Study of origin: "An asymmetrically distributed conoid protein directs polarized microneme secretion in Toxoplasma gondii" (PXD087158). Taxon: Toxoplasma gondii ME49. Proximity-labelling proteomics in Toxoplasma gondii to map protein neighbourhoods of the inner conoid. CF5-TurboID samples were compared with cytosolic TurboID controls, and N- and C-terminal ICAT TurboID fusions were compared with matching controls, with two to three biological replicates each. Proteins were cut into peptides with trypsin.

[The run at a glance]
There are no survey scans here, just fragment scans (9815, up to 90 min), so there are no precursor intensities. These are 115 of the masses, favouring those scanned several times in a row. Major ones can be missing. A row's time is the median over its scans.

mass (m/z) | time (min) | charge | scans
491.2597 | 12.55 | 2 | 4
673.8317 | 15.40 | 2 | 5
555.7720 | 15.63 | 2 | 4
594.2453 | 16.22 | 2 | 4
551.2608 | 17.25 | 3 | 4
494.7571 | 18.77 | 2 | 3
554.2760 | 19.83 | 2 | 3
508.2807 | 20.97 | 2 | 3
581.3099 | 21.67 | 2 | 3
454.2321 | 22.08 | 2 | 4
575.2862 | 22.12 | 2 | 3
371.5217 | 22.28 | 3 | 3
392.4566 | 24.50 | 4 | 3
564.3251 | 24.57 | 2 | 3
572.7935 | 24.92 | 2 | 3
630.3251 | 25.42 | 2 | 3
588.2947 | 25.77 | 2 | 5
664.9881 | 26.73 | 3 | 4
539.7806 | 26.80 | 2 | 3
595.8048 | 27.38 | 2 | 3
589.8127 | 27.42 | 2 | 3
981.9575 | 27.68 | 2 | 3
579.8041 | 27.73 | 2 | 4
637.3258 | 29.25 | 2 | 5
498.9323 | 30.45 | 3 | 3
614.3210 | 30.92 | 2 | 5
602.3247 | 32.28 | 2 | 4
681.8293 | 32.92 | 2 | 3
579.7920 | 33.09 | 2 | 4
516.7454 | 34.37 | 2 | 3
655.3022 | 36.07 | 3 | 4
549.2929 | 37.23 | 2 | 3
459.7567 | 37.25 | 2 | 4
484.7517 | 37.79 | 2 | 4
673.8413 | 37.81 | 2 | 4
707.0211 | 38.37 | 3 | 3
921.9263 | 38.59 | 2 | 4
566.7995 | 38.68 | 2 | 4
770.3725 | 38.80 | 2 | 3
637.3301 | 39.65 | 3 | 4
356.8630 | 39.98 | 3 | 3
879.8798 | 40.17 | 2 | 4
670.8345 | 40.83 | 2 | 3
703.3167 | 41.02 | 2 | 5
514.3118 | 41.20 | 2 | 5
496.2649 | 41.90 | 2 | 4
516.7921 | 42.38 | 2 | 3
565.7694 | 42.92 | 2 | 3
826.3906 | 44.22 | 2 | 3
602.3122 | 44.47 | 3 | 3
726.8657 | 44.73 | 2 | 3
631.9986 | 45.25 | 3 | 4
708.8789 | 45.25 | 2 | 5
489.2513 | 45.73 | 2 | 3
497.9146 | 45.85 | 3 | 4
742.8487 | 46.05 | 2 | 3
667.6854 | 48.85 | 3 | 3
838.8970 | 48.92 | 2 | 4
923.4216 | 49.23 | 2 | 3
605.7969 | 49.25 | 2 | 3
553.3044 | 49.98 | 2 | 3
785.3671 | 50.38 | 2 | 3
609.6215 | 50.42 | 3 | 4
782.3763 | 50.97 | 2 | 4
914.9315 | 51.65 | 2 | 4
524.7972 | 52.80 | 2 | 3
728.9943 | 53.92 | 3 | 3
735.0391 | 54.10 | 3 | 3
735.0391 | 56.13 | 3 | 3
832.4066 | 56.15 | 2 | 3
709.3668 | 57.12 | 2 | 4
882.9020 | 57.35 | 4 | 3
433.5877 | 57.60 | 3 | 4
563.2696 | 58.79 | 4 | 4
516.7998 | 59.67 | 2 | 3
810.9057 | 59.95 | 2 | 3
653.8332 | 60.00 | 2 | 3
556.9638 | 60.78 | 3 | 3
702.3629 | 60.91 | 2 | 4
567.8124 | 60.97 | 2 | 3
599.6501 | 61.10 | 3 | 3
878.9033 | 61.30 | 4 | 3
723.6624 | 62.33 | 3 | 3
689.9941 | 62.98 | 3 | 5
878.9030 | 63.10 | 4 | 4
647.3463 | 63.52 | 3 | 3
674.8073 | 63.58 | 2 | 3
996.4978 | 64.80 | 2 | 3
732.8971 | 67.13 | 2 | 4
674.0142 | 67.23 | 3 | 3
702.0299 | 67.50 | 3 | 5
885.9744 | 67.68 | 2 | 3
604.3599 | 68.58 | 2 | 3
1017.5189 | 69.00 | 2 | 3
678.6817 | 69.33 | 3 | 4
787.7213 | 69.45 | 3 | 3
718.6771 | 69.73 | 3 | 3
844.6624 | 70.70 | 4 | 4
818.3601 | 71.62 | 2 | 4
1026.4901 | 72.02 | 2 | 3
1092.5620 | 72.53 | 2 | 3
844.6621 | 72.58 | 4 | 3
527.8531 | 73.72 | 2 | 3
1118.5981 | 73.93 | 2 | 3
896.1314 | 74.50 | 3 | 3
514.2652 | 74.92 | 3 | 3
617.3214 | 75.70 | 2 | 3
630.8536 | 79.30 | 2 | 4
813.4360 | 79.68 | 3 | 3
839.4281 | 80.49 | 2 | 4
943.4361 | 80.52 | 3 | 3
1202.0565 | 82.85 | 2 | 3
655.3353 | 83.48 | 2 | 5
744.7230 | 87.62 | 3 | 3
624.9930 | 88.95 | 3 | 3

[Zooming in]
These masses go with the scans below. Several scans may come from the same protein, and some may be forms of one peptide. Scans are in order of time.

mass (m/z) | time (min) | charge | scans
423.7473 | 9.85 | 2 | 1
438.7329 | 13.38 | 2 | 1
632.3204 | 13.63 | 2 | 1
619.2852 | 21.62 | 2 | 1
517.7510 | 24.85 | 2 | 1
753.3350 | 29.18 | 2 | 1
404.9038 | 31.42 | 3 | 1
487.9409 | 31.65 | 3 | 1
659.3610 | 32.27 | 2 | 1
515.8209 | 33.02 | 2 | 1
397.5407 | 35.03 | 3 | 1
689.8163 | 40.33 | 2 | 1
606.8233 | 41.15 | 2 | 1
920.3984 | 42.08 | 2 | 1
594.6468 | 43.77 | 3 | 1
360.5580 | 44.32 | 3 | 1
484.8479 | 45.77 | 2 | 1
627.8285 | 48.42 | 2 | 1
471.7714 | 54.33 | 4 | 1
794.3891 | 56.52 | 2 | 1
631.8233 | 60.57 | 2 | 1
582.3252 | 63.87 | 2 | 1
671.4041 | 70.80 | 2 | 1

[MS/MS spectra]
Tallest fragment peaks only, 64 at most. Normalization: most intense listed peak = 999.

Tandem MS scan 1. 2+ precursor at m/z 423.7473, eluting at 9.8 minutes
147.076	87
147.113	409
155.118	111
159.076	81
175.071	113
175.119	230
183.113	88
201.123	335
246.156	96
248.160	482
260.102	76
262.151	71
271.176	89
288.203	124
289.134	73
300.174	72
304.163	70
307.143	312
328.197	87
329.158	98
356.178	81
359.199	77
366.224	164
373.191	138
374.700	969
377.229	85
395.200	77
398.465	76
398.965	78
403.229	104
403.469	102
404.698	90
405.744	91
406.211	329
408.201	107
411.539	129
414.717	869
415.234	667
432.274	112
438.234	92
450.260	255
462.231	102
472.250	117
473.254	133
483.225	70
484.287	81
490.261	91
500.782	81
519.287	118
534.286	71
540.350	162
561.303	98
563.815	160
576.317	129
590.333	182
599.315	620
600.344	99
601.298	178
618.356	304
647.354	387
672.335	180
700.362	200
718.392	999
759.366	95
Best candidate: KAAGLVC[Carbamidomethyl]K (99%)
From: RuvB-like helicase (TGME49_288860, A0A125YQV8)
Fragment annotation: y7 at 718.39, precursor-NH3^2+ at 415.23, y1 at 147.11, y6 at 647.35, y3 at 406.21, y2 at 307.14, b6 at 540.35, internal-LVC[Carbamidomethyl] at 373.19, y5 at 576.32, b3 at 271.18, b2-NH3 at 183.11, b4 at 328.20, y2-H2O at 289.13

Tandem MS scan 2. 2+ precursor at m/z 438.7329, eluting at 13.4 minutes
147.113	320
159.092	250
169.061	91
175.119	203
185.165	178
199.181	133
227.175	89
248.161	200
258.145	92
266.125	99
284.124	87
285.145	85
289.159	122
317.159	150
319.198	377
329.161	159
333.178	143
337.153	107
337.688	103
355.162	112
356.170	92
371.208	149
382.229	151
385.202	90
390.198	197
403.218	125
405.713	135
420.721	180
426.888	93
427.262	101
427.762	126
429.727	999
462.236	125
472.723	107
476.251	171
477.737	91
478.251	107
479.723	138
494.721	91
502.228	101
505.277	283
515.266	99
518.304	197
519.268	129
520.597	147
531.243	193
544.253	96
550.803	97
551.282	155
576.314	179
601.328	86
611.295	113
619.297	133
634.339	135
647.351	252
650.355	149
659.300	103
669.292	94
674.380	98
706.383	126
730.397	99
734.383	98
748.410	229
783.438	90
Best candidate: QTAAWATK (99%)
From: U2 small nuclear ribonucleoprotein family protein, putative (TGME49_205010, S8F8W2)
Fragment annotation: precursor-H2O^2+ at 429.73, y3 at 319.20, y1 at 147.11, y4 at 505.28, y6 at 647.35, imm(W) at 159.09, y2 at 248.16, y5 at 576.31, internal-AAW at 329.16, b6-H2O at 611.30, b4-NH3 at 355.16, b3-NH3 at 284.12

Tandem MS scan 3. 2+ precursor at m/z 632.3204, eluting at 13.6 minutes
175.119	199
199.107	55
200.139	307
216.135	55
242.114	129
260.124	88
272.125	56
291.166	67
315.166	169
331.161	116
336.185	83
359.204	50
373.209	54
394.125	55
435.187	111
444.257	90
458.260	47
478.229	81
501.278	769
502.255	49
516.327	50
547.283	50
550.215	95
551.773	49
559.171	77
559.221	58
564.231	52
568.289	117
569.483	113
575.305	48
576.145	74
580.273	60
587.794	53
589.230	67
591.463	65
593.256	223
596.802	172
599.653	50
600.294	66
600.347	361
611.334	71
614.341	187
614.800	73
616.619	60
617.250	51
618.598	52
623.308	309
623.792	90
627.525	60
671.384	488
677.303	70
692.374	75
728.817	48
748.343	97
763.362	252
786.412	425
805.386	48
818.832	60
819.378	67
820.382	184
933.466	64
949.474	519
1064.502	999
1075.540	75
Best candidate: AKDYDAVGPATR (99%)
From: RuvB-like helicase (TGME49_288860, A0A125YQV8)
Fragment annotation: y10 at 1064.50, y5 at 501.28, y9 at 949.47, y7 at 671.38, y8 at 786.41, y6 at 600.35, b2 at 200.14, b7 at 763.36, b5 at 593.26, y1 at 175.12, b8 at 820.38, y11^2+ at 596.80, b3 at 315.17, y4 at 444.26, b4 at 478.23, internal-DYD at 394.13, y11-H2O^2+ at 587.79

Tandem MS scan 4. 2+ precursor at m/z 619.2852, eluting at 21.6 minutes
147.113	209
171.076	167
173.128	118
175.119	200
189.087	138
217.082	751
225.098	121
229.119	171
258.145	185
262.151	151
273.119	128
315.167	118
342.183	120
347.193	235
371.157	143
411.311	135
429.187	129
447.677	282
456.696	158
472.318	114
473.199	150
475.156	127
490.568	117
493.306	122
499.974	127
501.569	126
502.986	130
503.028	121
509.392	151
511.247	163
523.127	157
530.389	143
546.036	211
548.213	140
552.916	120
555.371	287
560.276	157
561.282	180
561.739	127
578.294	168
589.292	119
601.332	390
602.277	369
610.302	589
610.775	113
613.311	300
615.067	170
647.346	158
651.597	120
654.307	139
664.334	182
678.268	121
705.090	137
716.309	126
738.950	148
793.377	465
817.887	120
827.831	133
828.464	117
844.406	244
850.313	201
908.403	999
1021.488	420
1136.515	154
Best candidate: TDIDEEM[Oxidation]IQK (99%)
From: MA3 domain-containing protein (TGME49_286750, A0A125YUI4)
Fragment annotation: y7 at 908.40, b2 at 217.08, y6 at 793.38, y8 at 1021.49, y7-CH4SO at 844.41, y1 at 147.11, b7 at 850.31, y2-NH3 at 258.15, y5 at 664.33, y8^2+ at 511.25, y9 at 1136.52, a2 at 189.09, precursor-NH3^2+ at 610.78

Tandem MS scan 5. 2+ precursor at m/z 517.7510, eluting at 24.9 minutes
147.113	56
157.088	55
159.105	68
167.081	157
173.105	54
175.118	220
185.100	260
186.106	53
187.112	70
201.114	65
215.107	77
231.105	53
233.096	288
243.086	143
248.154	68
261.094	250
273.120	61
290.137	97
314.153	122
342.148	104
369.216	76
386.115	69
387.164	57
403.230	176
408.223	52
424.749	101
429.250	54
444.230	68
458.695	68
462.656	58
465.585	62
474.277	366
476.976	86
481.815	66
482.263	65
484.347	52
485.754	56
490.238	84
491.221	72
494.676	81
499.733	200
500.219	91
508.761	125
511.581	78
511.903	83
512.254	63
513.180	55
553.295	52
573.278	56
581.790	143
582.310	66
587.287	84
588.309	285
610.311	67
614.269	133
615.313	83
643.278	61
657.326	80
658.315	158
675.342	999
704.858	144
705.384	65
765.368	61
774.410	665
Best candidate: EMVSNALDR (99%)
From: MA3 domain-containing protein (TGME49_286750, A0A125YUI4)
Fragment annotation: y6 at 675.34, y7 at 774.41, a2 at 233.10, y5 at 588.31, y1 at 175.12, y3 at 403.23, y6-NH3 at 658.32, b3-H2O at 342.15, y6-H2O at 657.33, y2-NH3 at 273.12

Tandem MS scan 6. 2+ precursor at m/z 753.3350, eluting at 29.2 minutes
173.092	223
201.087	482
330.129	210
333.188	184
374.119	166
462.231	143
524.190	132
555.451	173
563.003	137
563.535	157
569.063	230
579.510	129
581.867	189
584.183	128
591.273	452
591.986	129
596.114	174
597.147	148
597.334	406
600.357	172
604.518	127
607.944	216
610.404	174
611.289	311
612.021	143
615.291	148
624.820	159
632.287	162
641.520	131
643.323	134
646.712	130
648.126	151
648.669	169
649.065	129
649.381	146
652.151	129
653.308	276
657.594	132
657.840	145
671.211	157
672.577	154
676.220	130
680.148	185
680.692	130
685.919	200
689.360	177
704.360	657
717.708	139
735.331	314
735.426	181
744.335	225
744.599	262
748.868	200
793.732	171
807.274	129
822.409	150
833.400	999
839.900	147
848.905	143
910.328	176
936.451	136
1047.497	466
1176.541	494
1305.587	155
Best candidate: AEEEDVELEESAR (99%)
From: RuvB-like helicase (TGME49_288860, A0A125YQV8)
Fragment annotation: y7 at 833.40, y6 at 704.36, y10 at 1176.54, b2 at 201.09, y9 at 1047.50, y5 at 591.27, precursor-H2O^2+ at 744.34, a2 at 173.09, b3 at 330.13, y3 at 333.19, internal-EED at 374.12, y11 at 1305.59, y4 at 462.23

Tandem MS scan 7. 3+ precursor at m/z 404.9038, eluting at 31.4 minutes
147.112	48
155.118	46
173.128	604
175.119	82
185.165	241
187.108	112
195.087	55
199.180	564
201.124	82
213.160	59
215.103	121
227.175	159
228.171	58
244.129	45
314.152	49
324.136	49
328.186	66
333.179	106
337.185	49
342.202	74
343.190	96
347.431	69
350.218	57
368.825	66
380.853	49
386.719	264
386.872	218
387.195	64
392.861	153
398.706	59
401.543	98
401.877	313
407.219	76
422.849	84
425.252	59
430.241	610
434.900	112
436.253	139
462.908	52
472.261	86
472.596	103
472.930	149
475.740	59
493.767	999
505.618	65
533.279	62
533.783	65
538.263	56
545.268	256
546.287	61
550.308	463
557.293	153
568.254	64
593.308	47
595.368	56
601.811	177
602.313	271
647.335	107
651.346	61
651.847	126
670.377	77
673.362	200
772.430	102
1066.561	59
Best candidate: LLDVVKDPASR (99%)
From: non-specific serine/threonine protein kinase (TGME49_263070, S8GMD6)
Fragment annotation: y9^2+ at 493.77, y4 at 430.24, a2 at 199.18, y10^2+ at 550.31, y7^2+ at 386.72, y5 at 545.27, y6 at 673.36, b2 at 227.18, y8^2+ at 436.25, internal-DV at 215.10, internal-DV-CO at 187.11, y7 at 772.43, y1 at 175.12, b3 at 342.20, internal-LDV at 328.19, internal-VK at 228.17, y6^2+ at 337.19, internal-KD at 244.13

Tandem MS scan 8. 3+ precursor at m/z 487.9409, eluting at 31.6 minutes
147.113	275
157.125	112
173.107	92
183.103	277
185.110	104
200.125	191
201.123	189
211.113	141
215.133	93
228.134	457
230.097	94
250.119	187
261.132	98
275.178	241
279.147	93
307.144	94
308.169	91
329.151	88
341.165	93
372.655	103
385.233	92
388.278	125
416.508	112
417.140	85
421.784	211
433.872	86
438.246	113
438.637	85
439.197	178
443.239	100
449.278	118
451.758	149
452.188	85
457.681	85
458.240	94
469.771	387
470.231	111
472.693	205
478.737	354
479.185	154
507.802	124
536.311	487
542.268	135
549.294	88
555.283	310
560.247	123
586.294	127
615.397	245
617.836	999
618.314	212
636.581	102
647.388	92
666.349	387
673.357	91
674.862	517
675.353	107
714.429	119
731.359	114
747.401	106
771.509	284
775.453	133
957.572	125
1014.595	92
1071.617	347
Best candidate: LNYGGDAGVQVLKK (99%)
From: MA3 domain-containing protein (TGME49_286750, A0A125YUI4)
Fragment annotation: y13^2+ at 674.86, y11^2+ at 536.31, b2 at 228.13, y13-NH3^2+ at 666.35, y11 at 1071.62, y7 at 771.51, y1 at 147.11, y9 at 957.57, y10^2+ at 507.80, y10 at 1014.60

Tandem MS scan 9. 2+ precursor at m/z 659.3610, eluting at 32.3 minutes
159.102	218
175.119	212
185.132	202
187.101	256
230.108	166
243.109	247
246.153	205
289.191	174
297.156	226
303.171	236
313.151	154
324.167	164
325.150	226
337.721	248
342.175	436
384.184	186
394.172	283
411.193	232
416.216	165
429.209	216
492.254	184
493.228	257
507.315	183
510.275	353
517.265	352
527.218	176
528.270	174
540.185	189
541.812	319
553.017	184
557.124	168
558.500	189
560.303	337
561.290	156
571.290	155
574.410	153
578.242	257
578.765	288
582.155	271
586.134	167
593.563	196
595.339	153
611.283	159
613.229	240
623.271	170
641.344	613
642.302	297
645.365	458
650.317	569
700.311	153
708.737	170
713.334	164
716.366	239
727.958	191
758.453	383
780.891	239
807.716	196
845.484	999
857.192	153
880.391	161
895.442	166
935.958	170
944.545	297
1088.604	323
Best candidate: AASGSVSLQTLQR (99%)
From: RecQ-mediated genome instability protein 1 (TGME49_220260, S8F5M1)
Fragment annotation: y7 at 845.48, y5 at 645.37, y6 at 758.45, y10 at 1088.60, y8 at 944.55, y1 at 175.12

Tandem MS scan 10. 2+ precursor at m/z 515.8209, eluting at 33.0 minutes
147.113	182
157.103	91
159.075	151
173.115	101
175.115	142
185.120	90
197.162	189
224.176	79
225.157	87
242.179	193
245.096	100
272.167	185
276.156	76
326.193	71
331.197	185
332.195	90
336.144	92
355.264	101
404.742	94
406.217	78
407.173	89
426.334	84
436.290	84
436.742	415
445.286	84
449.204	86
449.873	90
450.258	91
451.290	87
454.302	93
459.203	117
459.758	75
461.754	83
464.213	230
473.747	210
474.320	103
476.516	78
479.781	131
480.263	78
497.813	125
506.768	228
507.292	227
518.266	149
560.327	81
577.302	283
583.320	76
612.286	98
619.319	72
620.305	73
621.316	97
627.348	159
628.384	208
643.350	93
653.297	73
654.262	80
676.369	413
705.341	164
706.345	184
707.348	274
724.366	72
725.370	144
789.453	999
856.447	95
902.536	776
Best candidate: KLLVIGMEK (99%)
From: MA3 domain-containing protein (TGME49_286750, A0A125YUI4)
Fragment annotation: y7 at 789.45, y8 at 902.54, y6 at 676.37, y5 at 577.30, y4 at 464.21, y1 at 147.11, b3 at 355.26, b2-NH3 at 225.16, b2-H2O at 224.18, y2 at 276.16

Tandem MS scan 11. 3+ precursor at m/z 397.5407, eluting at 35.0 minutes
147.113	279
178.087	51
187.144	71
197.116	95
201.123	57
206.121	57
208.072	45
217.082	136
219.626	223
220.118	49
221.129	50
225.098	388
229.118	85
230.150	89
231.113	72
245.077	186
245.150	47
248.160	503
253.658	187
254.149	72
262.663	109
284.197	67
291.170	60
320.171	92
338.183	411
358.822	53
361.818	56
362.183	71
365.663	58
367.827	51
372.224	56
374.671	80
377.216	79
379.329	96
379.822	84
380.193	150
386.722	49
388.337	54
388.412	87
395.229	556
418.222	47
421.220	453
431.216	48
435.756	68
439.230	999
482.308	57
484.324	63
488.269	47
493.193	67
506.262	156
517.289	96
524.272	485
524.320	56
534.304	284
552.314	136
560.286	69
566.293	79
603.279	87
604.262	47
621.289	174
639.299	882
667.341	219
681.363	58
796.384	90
Best candidate: SHLTLDEFTK (99%)
From: MA3 domain-containing protein (TGME49_286750, A0A125YUI4)
Fragment annotation: b4 at 439.23, y5 at 639.30, y3 at 395.23, y2 at 248.16, y4 at 524.27, b4-H2O at 421.22, b3 at 338.18, b2 at 225.10, b5-H2O at 534.30, y1 at 147.11, b6 at 667.34, internal-DE at 245.08, y5-H2O at 621.29, y4-H2O at 506.26, b5 at 552.31, internal-DE-CO at 217.08, b3-H2O at 320.17, b7 at 796.38, y2-H2O at 230.15, internal-LD at 229.12, y3-H2O at 377.22, internal-DEFT at 493.19, internal-LD-CO at 201.12, a5 at 524.32, b4^2+ at 220.12

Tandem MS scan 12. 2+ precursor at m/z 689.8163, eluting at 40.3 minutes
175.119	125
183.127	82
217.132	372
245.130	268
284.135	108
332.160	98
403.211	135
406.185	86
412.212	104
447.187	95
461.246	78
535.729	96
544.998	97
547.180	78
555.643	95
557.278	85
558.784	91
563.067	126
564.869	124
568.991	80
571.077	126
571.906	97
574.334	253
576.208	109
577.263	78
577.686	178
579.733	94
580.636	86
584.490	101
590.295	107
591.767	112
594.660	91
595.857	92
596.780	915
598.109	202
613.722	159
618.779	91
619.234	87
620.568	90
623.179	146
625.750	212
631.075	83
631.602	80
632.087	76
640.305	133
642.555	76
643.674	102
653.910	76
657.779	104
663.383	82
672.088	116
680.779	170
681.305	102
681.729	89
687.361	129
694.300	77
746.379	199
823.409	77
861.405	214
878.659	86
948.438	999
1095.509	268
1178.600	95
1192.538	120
Best candidate: ADPFSDGDLGAASR (99%)
From: U2 small nuclear ribonucleoprotein family protein, putative (TGME49_205010, S8F8W2)
Fragment annotation: y10 at 948.44, y12^2+ at 596.78, y11 at 1095.51, y6 at 574.33, y9 at 861.41, y8 at 746.38, y1 at 175.12, precursor-NH3^2+ at 681.31, internal-PFS at 332.16, internal-DPFS at 447.19, internal-PFSDGD at 619.23, y5 at 461.25

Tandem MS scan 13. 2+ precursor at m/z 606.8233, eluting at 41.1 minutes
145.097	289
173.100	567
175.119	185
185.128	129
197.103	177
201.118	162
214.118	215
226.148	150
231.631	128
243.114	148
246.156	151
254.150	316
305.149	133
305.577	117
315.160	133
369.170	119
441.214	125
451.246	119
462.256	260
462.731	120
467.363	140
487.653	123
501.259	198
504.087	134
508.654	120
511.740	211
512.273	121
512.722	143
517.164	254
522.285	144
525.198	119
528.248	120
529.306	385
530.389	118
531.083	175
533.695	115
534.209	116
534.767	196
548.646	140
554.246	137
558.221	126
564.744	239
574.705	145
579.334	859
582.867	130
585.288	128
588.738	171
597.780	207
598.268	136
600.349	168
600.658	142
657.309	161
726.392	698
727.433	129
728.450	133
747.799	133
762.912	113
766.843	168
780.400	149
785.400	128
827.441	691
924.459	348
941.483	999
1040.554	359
Best candidate: ATVNTFGYIAR (99%)
From: U2 small nuclear ribonucleoprotein family protein, putative (TGME49_205010, S8F8W2)
Fragment annotation: y8 at 941.48, y6 at 726.39, y7 at 827.44, y9 at 1040.55, y8-NH3 at 924.46, b3-H2O at 254.15, a2 at 145.10, y1 at 175.12, y2 at 246.16, y8-NH3^2+ at 462.73

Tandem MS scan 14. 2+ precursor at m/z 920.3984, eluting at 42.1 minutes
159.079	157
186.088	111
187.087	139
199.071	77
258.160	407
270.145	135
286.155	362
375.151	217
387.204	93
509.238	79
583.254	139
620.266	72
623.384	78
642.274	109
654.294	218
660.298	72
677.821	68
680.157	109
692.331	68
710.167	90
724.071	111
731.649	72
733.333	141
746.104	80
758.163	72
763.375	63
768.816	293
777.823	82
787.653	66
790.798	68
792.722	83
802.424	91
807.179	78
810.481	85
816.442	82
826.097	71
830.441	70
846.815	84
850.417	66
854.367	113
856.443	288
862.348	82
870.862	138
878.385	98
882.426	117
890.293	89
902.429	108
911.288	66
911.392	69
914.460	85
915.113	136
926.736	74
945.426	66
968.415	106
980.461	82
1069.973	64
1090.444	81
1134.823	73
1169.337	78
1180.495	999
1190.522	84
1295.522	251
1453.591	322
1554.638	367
Best candidate: VWTGTDPDNAEAC[Carbamidomethyl]EFK (99%)
From: MA3 domain-containing protein (TGME49_286750, A0A125YUI4)
Fragment annotation: y10 at 1180.50, a2 at 258.16, y14 at 1554.64, b2 at 286.16, y13 at 1453.59, y14-H2O^2+ at 768.82, y11 at 1295.52, y5 at 654.29, internal-TGTD at 375.15, y4 at 583.25, y15^2+ at 870.86, y7 at 854.37, internal-NA at 186.09, y8 at 968.42, b3 at 387.20, y14^2+ at 777.82, y15-NH3^2+ at 862.35, b6 at 660.30, precursor-H2O^2+ at 911.39

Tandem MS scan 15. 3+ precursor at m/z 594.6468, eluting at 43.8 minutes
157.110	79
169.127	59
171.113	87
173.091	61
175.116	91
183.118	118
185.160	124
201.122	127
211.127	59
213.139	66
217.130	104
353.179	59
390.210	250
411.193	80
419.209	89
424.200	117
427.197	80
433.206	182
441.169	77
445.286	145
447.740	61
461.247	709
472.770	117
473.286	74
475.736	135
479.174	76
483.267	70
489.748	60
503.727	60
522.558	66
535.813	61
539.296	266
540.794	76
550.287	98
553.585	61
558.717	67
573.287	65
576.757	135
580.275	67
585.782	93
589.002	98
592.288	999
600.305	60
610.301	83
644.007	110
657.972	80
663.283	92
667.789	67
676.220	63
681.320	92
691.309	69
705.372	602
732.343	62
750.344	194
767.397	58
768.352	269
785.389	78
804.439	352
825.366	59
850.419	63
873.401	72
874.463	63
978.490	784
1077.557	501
Best candidate: ALEHETSPIVIMATNR (99%)
From: RuvB-like helicase (TGME49_288860, A0A125YQV8)
Fragment annotation: y5 at 592.29, b9 at 978.49, y4 at 461.25, y6 at 705.37, b10 at 1077.56, y7 at 804.44, b7 at 768.35, y3 at 390.21, b7-H2O at 750.34, b8^2+ at 433.21, b8-H2O^2+ at 424.20, b6 at 681.32, y1 at 175.12, y1-H2O at 157.11, b5 at 580.28, internal-AT at 173.09, b9^2+ at 489.75

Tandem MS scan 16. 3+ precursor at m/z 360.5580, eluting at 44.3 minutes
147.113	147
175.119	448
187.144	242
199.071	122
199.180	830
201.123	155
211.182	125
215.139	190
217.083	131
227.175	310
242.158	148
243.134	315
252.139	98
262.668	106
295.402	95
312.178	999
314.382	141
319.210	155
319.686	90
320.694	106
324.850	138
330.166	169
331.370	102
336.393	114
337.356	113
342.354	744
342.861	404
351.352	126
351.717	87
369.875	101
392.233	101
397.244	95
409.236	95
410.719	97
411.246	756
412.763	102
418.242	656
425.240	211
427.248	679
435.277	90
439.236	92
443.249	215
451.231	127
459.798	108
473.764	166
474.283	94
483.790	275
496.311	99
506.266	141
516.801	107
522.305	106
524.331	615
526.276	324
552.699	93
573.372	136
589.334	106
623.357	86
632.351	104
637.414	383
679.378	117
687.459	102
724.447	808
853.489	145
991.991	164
Best candidate: LLESLLVHR (99%)
From: AP2 domain transcription factor AP2IX-7 (AP2IX7, S8GHU6)
Fragment annotation: y2 at 312.18, a2 at 199.18, y6 at 724.45, y3 at 411.25, y7^2+ at 427.25, y7-H2O^2+ at 418.24, y4 at 524.33, y1 at 175.12, y5 at 637.41, internal-LE at 243.13, b2 at 227.18, y8^2+ at 483.79, b4 at 443.25, b4-H2O at 425.24, internal-LE-CO at 215.14, internal-LES at 330.17, internal-SL at 201.12, y5^2+ at 319.21, y7 at 853.49, internal-ES at 217.08, internal-ES-H2O at 199.07, y4^2+ at 262.67

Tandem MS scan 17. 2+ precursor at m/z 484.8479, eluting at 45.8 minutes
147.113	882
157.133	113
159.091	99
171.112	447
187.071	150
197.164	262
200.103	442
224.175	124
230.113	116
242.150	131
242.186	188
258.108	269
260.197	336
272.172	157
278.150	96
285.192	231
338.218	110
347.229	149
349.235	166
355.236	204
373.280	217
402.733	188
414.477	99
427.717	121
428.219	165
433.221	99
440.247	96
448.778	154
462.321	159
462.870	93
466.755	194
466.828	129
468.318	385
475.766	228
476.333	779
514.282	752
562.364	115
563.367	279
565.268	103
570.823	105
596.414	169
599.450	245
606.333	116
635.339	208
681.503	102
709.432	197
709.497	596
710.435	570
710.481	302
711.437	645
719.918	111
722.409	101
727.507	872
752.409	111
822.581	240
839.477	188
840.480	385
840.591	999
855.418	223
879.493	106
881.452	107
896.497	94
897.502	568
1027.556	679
Best candidate: KIQLLLLK (99%)
From: U2 small nuclear ribonucleoprotein family protein, putative (TGME49_205010, S8F8W2)
Fragment annotation: y7 at 840.59, y1 at 147.11, y6 at 727.51, precursor-NH3^2+ at 476.33, b6 at 709.50, internal-IQLL at 468.32, y2 at 260.20, y6-NH3 at 710.48, y5 at 599.45, b7 at 822.58, y3 at 373.28, internal-IQL at 355.24, b2 at 242.19, b5 at 596.41, b2-H2O at 224.18, a6 at 681.50

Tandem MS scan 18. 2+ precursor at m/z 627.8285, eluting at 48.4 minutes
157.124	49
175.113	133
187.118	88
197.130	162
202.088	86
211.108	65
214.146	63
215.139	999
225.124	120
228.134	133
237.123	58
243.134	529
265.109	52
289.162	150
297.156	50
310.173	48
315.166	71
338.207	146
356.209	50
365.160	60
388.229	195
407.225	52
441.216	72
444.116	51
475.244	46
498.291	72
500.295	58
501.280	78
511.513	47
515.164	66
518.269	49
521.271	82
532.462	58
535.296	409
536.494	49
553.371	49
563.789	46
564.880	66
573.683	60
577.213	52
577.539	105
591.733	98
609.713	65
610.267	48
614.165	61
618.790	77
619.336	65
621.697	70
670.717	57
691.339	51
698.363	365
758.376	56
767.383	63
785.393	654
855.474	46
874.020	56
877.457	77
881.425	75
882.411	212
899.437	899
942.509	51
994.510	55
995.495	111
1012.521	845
Best candidate: EILNSYFVNR (99%)
From: MA3 domain-containing protein (TGME49_286750, A0A125YUI4)
Fragment annotation: a2 at 215.14, y7 at 899.44, y8 at 1012.52, y6 at 785.39, b2 at 243.13, y4 at 535.30, y5 at 698.36, y7-NH3 at 882.41, y3 at 388.23, y2 at 289.16, b3-H2O at 338.21, internal-LN at 228.13, b2-H2O at 225.12, y8-NH3 at 995.50, y7-H2O at 881.43, y7-H2O^2+ at 441.22, internal-LNS at 315.17, y6-H2O at 767.38, y8-H2O at 994.51, internal-LNS-H2O at 297.16, y4-NH3 at 518.27

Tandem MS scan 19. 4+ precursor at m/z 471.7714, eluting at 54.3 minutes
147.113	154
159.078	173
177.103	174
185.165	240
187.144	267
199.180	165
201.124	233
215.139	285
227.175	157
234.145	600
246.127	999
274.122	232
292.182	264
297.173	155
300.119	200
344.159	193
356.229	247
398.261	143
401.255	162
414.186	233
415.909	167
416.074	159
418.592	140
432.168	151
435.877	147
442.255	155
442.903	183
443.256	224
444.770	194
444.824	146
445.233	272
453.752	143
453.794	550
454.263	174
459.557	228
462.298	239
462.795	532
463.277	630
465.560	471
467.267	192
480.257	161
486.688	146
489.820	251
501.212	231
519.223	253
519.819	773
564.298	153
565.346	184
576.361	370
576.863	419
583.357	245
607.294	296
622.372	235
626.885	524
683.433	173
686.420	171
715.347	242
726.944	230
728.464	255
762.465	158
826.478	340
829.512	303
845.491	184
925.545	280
Best candidate: C[Carbamidomethyl]ISASLTLLVDKHIVSK (99%)
From: MA3 domain-containing protein (TGME49_286750, A0A125YUI4)
Fragment annotation: a2 at 246.13, y9^2+ at 519.82, y8^2+ at 463.28, y2 at 234.15, y11^2+ at 626.89, y10^2+ isotope at 576.86, y10^2+ at 576.36, y7 at 826.48, y4-NH3^2+ at 215.14, y8 at 925.55, y5^2+ at 292.18, b5 at 519.22, y6^2+ at 356.23, y5 at 583.36, b7-H2O at 715.35, internal-IS at 201.12, b2 at 274.12, b5-H2O at 501.21, y13^2+ at 726.94, precursor-H2O^4+ at 467.27, y5-H2O at 565.35, y12^2+ at 683.43, internal-SA at 159.08, internal-LL-CO at 199.18, internal-VDKH at 480.26, y14^2+ at 762.47, internal-LL at 227.18, y1 at 147.11

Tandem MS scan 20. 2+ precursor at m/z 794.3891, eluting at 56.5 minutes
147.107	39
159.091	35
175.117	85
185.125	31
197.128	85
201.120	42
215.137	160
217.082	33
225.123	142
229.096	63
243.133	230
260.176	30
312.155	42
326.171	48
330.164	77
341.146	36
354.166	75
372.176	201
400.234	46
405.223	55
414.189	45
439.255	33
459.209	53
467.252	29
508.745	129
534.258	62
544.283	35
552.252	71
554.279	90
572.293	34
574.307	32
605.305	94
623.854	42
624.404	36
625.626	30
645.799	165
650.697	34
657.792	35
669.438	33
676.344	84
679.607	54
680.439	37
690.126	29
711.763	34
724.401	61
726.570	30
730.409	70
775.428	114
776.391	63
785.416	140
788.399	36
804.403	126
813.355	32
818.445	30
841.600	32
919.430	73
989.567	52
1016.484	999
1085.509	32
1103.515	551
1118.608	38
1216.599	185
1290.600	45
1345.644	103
Best candidate: ELELSPDQAAEMVR (99%)
From: MA3 domain-containing protein (TGME49_286750, A0A125YUI4)
Fragment annotation: y9 at 1016.48, y10 at 1103.52, b2 at 243.13, b3 at 372.18, y11 at 1216.60, a2 at 215.14, b2-H2O at 225.12, y9^2+ at 508.75, y7 at 804.40, y12 at 1345.64, y5 at 605.31, b5-H2O at 554.28, y1 at 175.12, y6 at 676.34, internal-ELS at 330.16, b3-H2O at 354.17, y8 at 919.43, internal-ELS-H2O at 312.16, internal-PDQ at 341.15, b5 at 572.29, y10-H2O at 1085.51, b4-H2O at 467.25

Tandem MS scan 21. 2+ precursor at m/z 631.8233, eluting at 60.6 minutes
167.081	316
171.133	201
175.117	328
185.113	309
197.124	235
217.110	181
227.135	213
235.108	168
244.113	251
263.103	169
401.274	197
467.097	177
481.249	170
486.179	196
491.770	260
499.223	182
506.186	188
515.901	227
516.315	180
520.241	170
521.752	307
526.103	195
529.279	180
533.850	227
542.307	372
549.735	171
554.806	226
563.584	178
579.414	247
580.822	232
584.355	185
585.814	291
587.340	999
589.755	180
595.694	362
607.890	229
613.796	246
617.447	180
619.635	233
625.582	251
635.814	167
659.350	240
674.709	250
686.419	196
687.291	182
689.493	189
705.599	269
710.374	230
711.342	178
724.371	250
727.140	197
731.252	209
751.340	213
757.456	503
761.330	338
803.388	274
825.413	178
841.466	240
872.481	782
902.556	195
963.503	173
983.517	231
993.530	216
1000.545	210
Best candidate: FDQDAVADILR (99%)
From: non-specific serine/threonine protein kinase (TGME49_253940, S8F7E1)
Fragment annotation: y5 at 587.34, y8 at 872.48, y7 at 757.46, y1 at 175.12, y9-H2O^2+ at 491.77, y9-NH3 at 983.52, y9 at 1000.55, y6 at 686.42, b4 at 506.19, y4 at 516.32, b2 at 263.10, a2 at 235.11

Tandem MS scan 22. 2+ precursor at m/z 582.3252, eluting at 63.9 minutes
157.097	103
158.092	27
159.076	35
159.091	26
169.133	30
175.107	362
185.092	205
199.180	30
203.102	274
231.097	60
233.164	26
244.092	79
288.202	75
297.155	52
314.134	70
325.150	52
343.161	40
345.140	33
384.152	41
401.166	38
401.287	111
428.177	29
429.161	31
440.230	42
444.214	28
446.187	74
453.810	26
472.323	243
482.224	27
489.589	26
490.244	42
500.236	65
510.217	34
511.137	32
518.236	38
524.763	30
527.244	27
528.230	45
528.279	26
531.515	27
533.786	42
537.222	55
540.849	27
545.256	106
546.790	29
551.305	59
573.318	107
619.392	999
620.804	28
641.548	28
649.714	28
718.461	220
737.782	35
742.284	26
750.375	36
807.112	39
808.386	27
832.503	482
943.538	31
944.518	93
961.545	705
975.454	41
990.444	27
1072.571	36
Best candidate: TTENVFALLR (99%)
From: MA3 domain-containing protein (TGME49_286750, A0A125YUI4)
Fragment annotation: y5 at 619.39, y8 at 961.55, y7 at 832.50, a2 at 175.11, b2 at 203.10, y4 at 472.32, y6 at 718.46, b2-H2O at 185.09, y3 at 401.29, precursor-H2O^2+ at 573.32, b5 at 545.26, y8-NH3 at 944.52, internal-EN at 244.09, y2 at 288.20, b4 at 446.19, b3-H2O at 314.13, internal-TE at 231.10, internal-ENV-H2O at 325.15, b5-NH3 at 528.23, internal-ENV at 343.16, internal-TEN at 345.14, b4-NH3 at 429.16, y8-H2O at 943.54, b4-H2O at 428.18, y1-NH3 at 158.09, b5-H2O at 527.24

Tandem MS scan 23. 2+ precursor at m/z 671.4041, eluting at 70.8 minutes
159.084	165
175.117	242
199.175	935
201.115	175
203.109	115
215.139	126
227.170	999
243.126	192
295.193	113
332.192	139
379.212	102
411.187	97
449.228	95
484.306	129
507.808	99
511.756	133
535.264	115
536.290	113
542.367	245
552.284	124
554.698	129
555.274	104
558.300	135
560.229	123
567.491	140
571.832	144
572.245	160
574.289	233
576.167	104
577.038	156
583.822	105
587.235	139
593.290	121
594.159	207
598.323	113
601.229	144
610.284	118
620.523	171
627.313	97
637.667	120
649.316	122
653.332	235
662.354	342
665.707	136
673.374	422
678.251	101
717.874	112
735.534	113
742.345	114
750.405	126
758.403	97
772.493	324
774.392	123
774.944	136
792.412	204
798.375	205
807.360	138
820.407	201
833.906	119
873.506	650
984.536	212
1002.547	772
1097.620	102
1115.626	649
Best candidate: LLIETVVEIANK (90%)
From: U2 small nuclear ribonucleoprotein family protein, putative (TGME49_205010, S8F8W2)
Fragment annotation: y9 at 1002.55, y8 at 873.51, y10 at 1115.63, y9-H2O at 984.54, y3 at 332.19, y10-H2O at 1097.62

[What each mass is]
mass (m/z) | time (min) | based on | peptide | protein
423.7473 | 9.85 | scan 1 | KAAGLVC[Carbamidomethyl]K | RuvB-like helicase (A0A125YQV8)
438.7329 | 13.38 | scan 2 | QTAAWATK | U2 small nuclear ribonucleoprotein family protein, putative (S8F8W2)
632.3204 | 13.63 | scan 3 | AKDYDAVGPATR | RuvB-like helicase (A0A125YQV8)
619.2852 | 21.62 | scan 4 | TDIDEEM[Oxidation]IQK | MA3 domain-containing protein (A0A125YUI4)
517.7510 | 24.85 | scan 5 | EMVSNALDR | MA3 domain-containing protein (A0A125YUI4)
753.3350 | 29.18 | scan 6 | AEEEDVELEESAR | RuvB-like helicase (A0A125YQV8)
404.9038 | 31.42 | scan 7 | LLDVVKDPASR | non-specific serine/threonine protein kinase (S8GMD6)
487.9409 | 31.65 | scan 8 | LNYGGDAGVQVLKK | MA3 domain-containing protein (A0A125YUI4)
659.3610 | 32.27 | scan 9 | AASGSVSLQTLQR | RecQ-mediated genome instability protein 1 (S8F5M1)
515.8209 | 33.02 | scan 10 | KLLVIGMEK | MA3 domain-containing protein (A0A125YUI4)
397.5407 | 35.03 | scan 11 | SHLTLDEFTK | MA3 domain-containing protein (A0A125YUI4)
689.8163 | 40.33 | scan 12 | ADPFSDGDLGAASR | U2 small nuclear ribonucleoprotein family protein, putative (S8F8W2)
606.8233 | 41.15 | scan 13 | ATVNTFGYIAR | U2 small nuclear ribonucleoprotein family protein, putative (S8F8W2)
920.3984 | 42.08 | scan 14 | VWTGTDPDNAEAC[Carbamidomethyl]EFK | MA3 domain-containing protein (A0A125YUI4)
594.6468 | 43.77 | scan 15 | ALEHETSPIVIMATNR | RuvB-like helicase (A0A125YQV8)
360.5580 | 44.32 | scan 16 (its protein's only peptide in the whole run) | LLESLLVHR | AP2IX7 (rests on one peptide)
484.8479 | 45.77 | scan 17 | KIQLLLLK | U2 small nuclear ribonucleoprotein family protein, putative (S8F8W2)
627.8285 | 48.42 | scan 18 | EILNSYFVNR | MA3 domain-containing protein (A0A125YUI4)
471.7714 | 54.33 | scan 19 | C[Carbamidomethyl]ISASLTLLVDKHIVSK | MA3 domain-containing protein (A0A125YUI4)
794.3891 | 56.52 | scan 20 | ELELSPDQAAEMVR | MA3 domain-containing protein (A0A125YUI4)
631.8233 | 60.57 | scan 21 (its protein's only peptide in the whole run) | FDQDAVADILR | non-specific serine/threonine protein kinase (S8F7E1) (rests on one peptide)
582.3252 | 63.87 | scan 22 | TTENVFALLR | MA3 domain-containing protein (A0A125YUI4)
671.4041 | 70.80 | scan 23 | LLIETVVEIANK | U2 small nuclear ribonucleoprotein family protein, putative (S8F8W2)

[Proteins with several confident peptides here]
- Scans 1, 3, 6 and 15: 4 peptides of RuvB-like helicase (TGME49_288860, A0A125YQV8). These scans cover residues 58-65, 220-231, 323-338 and 383-395 of its 508 residues.
- Scans 2, 12, 13, 17 and 23: 5 peptides of U2 small nuclear ribonucleoprotein family protein, putative (TGME49_205010, S8F8W2). These scans cover residues 122-135, 577-584, 913-924, 1158-1168 and 1268-1275 of its 1386 residues.
- Scans 4, 5, 8, 10, 11, 14, 18, 19, 20 and 22: 10 peptides of MA3 domain-containing protein (TGME49_286750, A0A125YUI4). These scans cover residues 73-82, 86-95, 134-150, 281-289, 349-362, 382-397, 422-444, 451-460 and 466-475 of its 515 residues.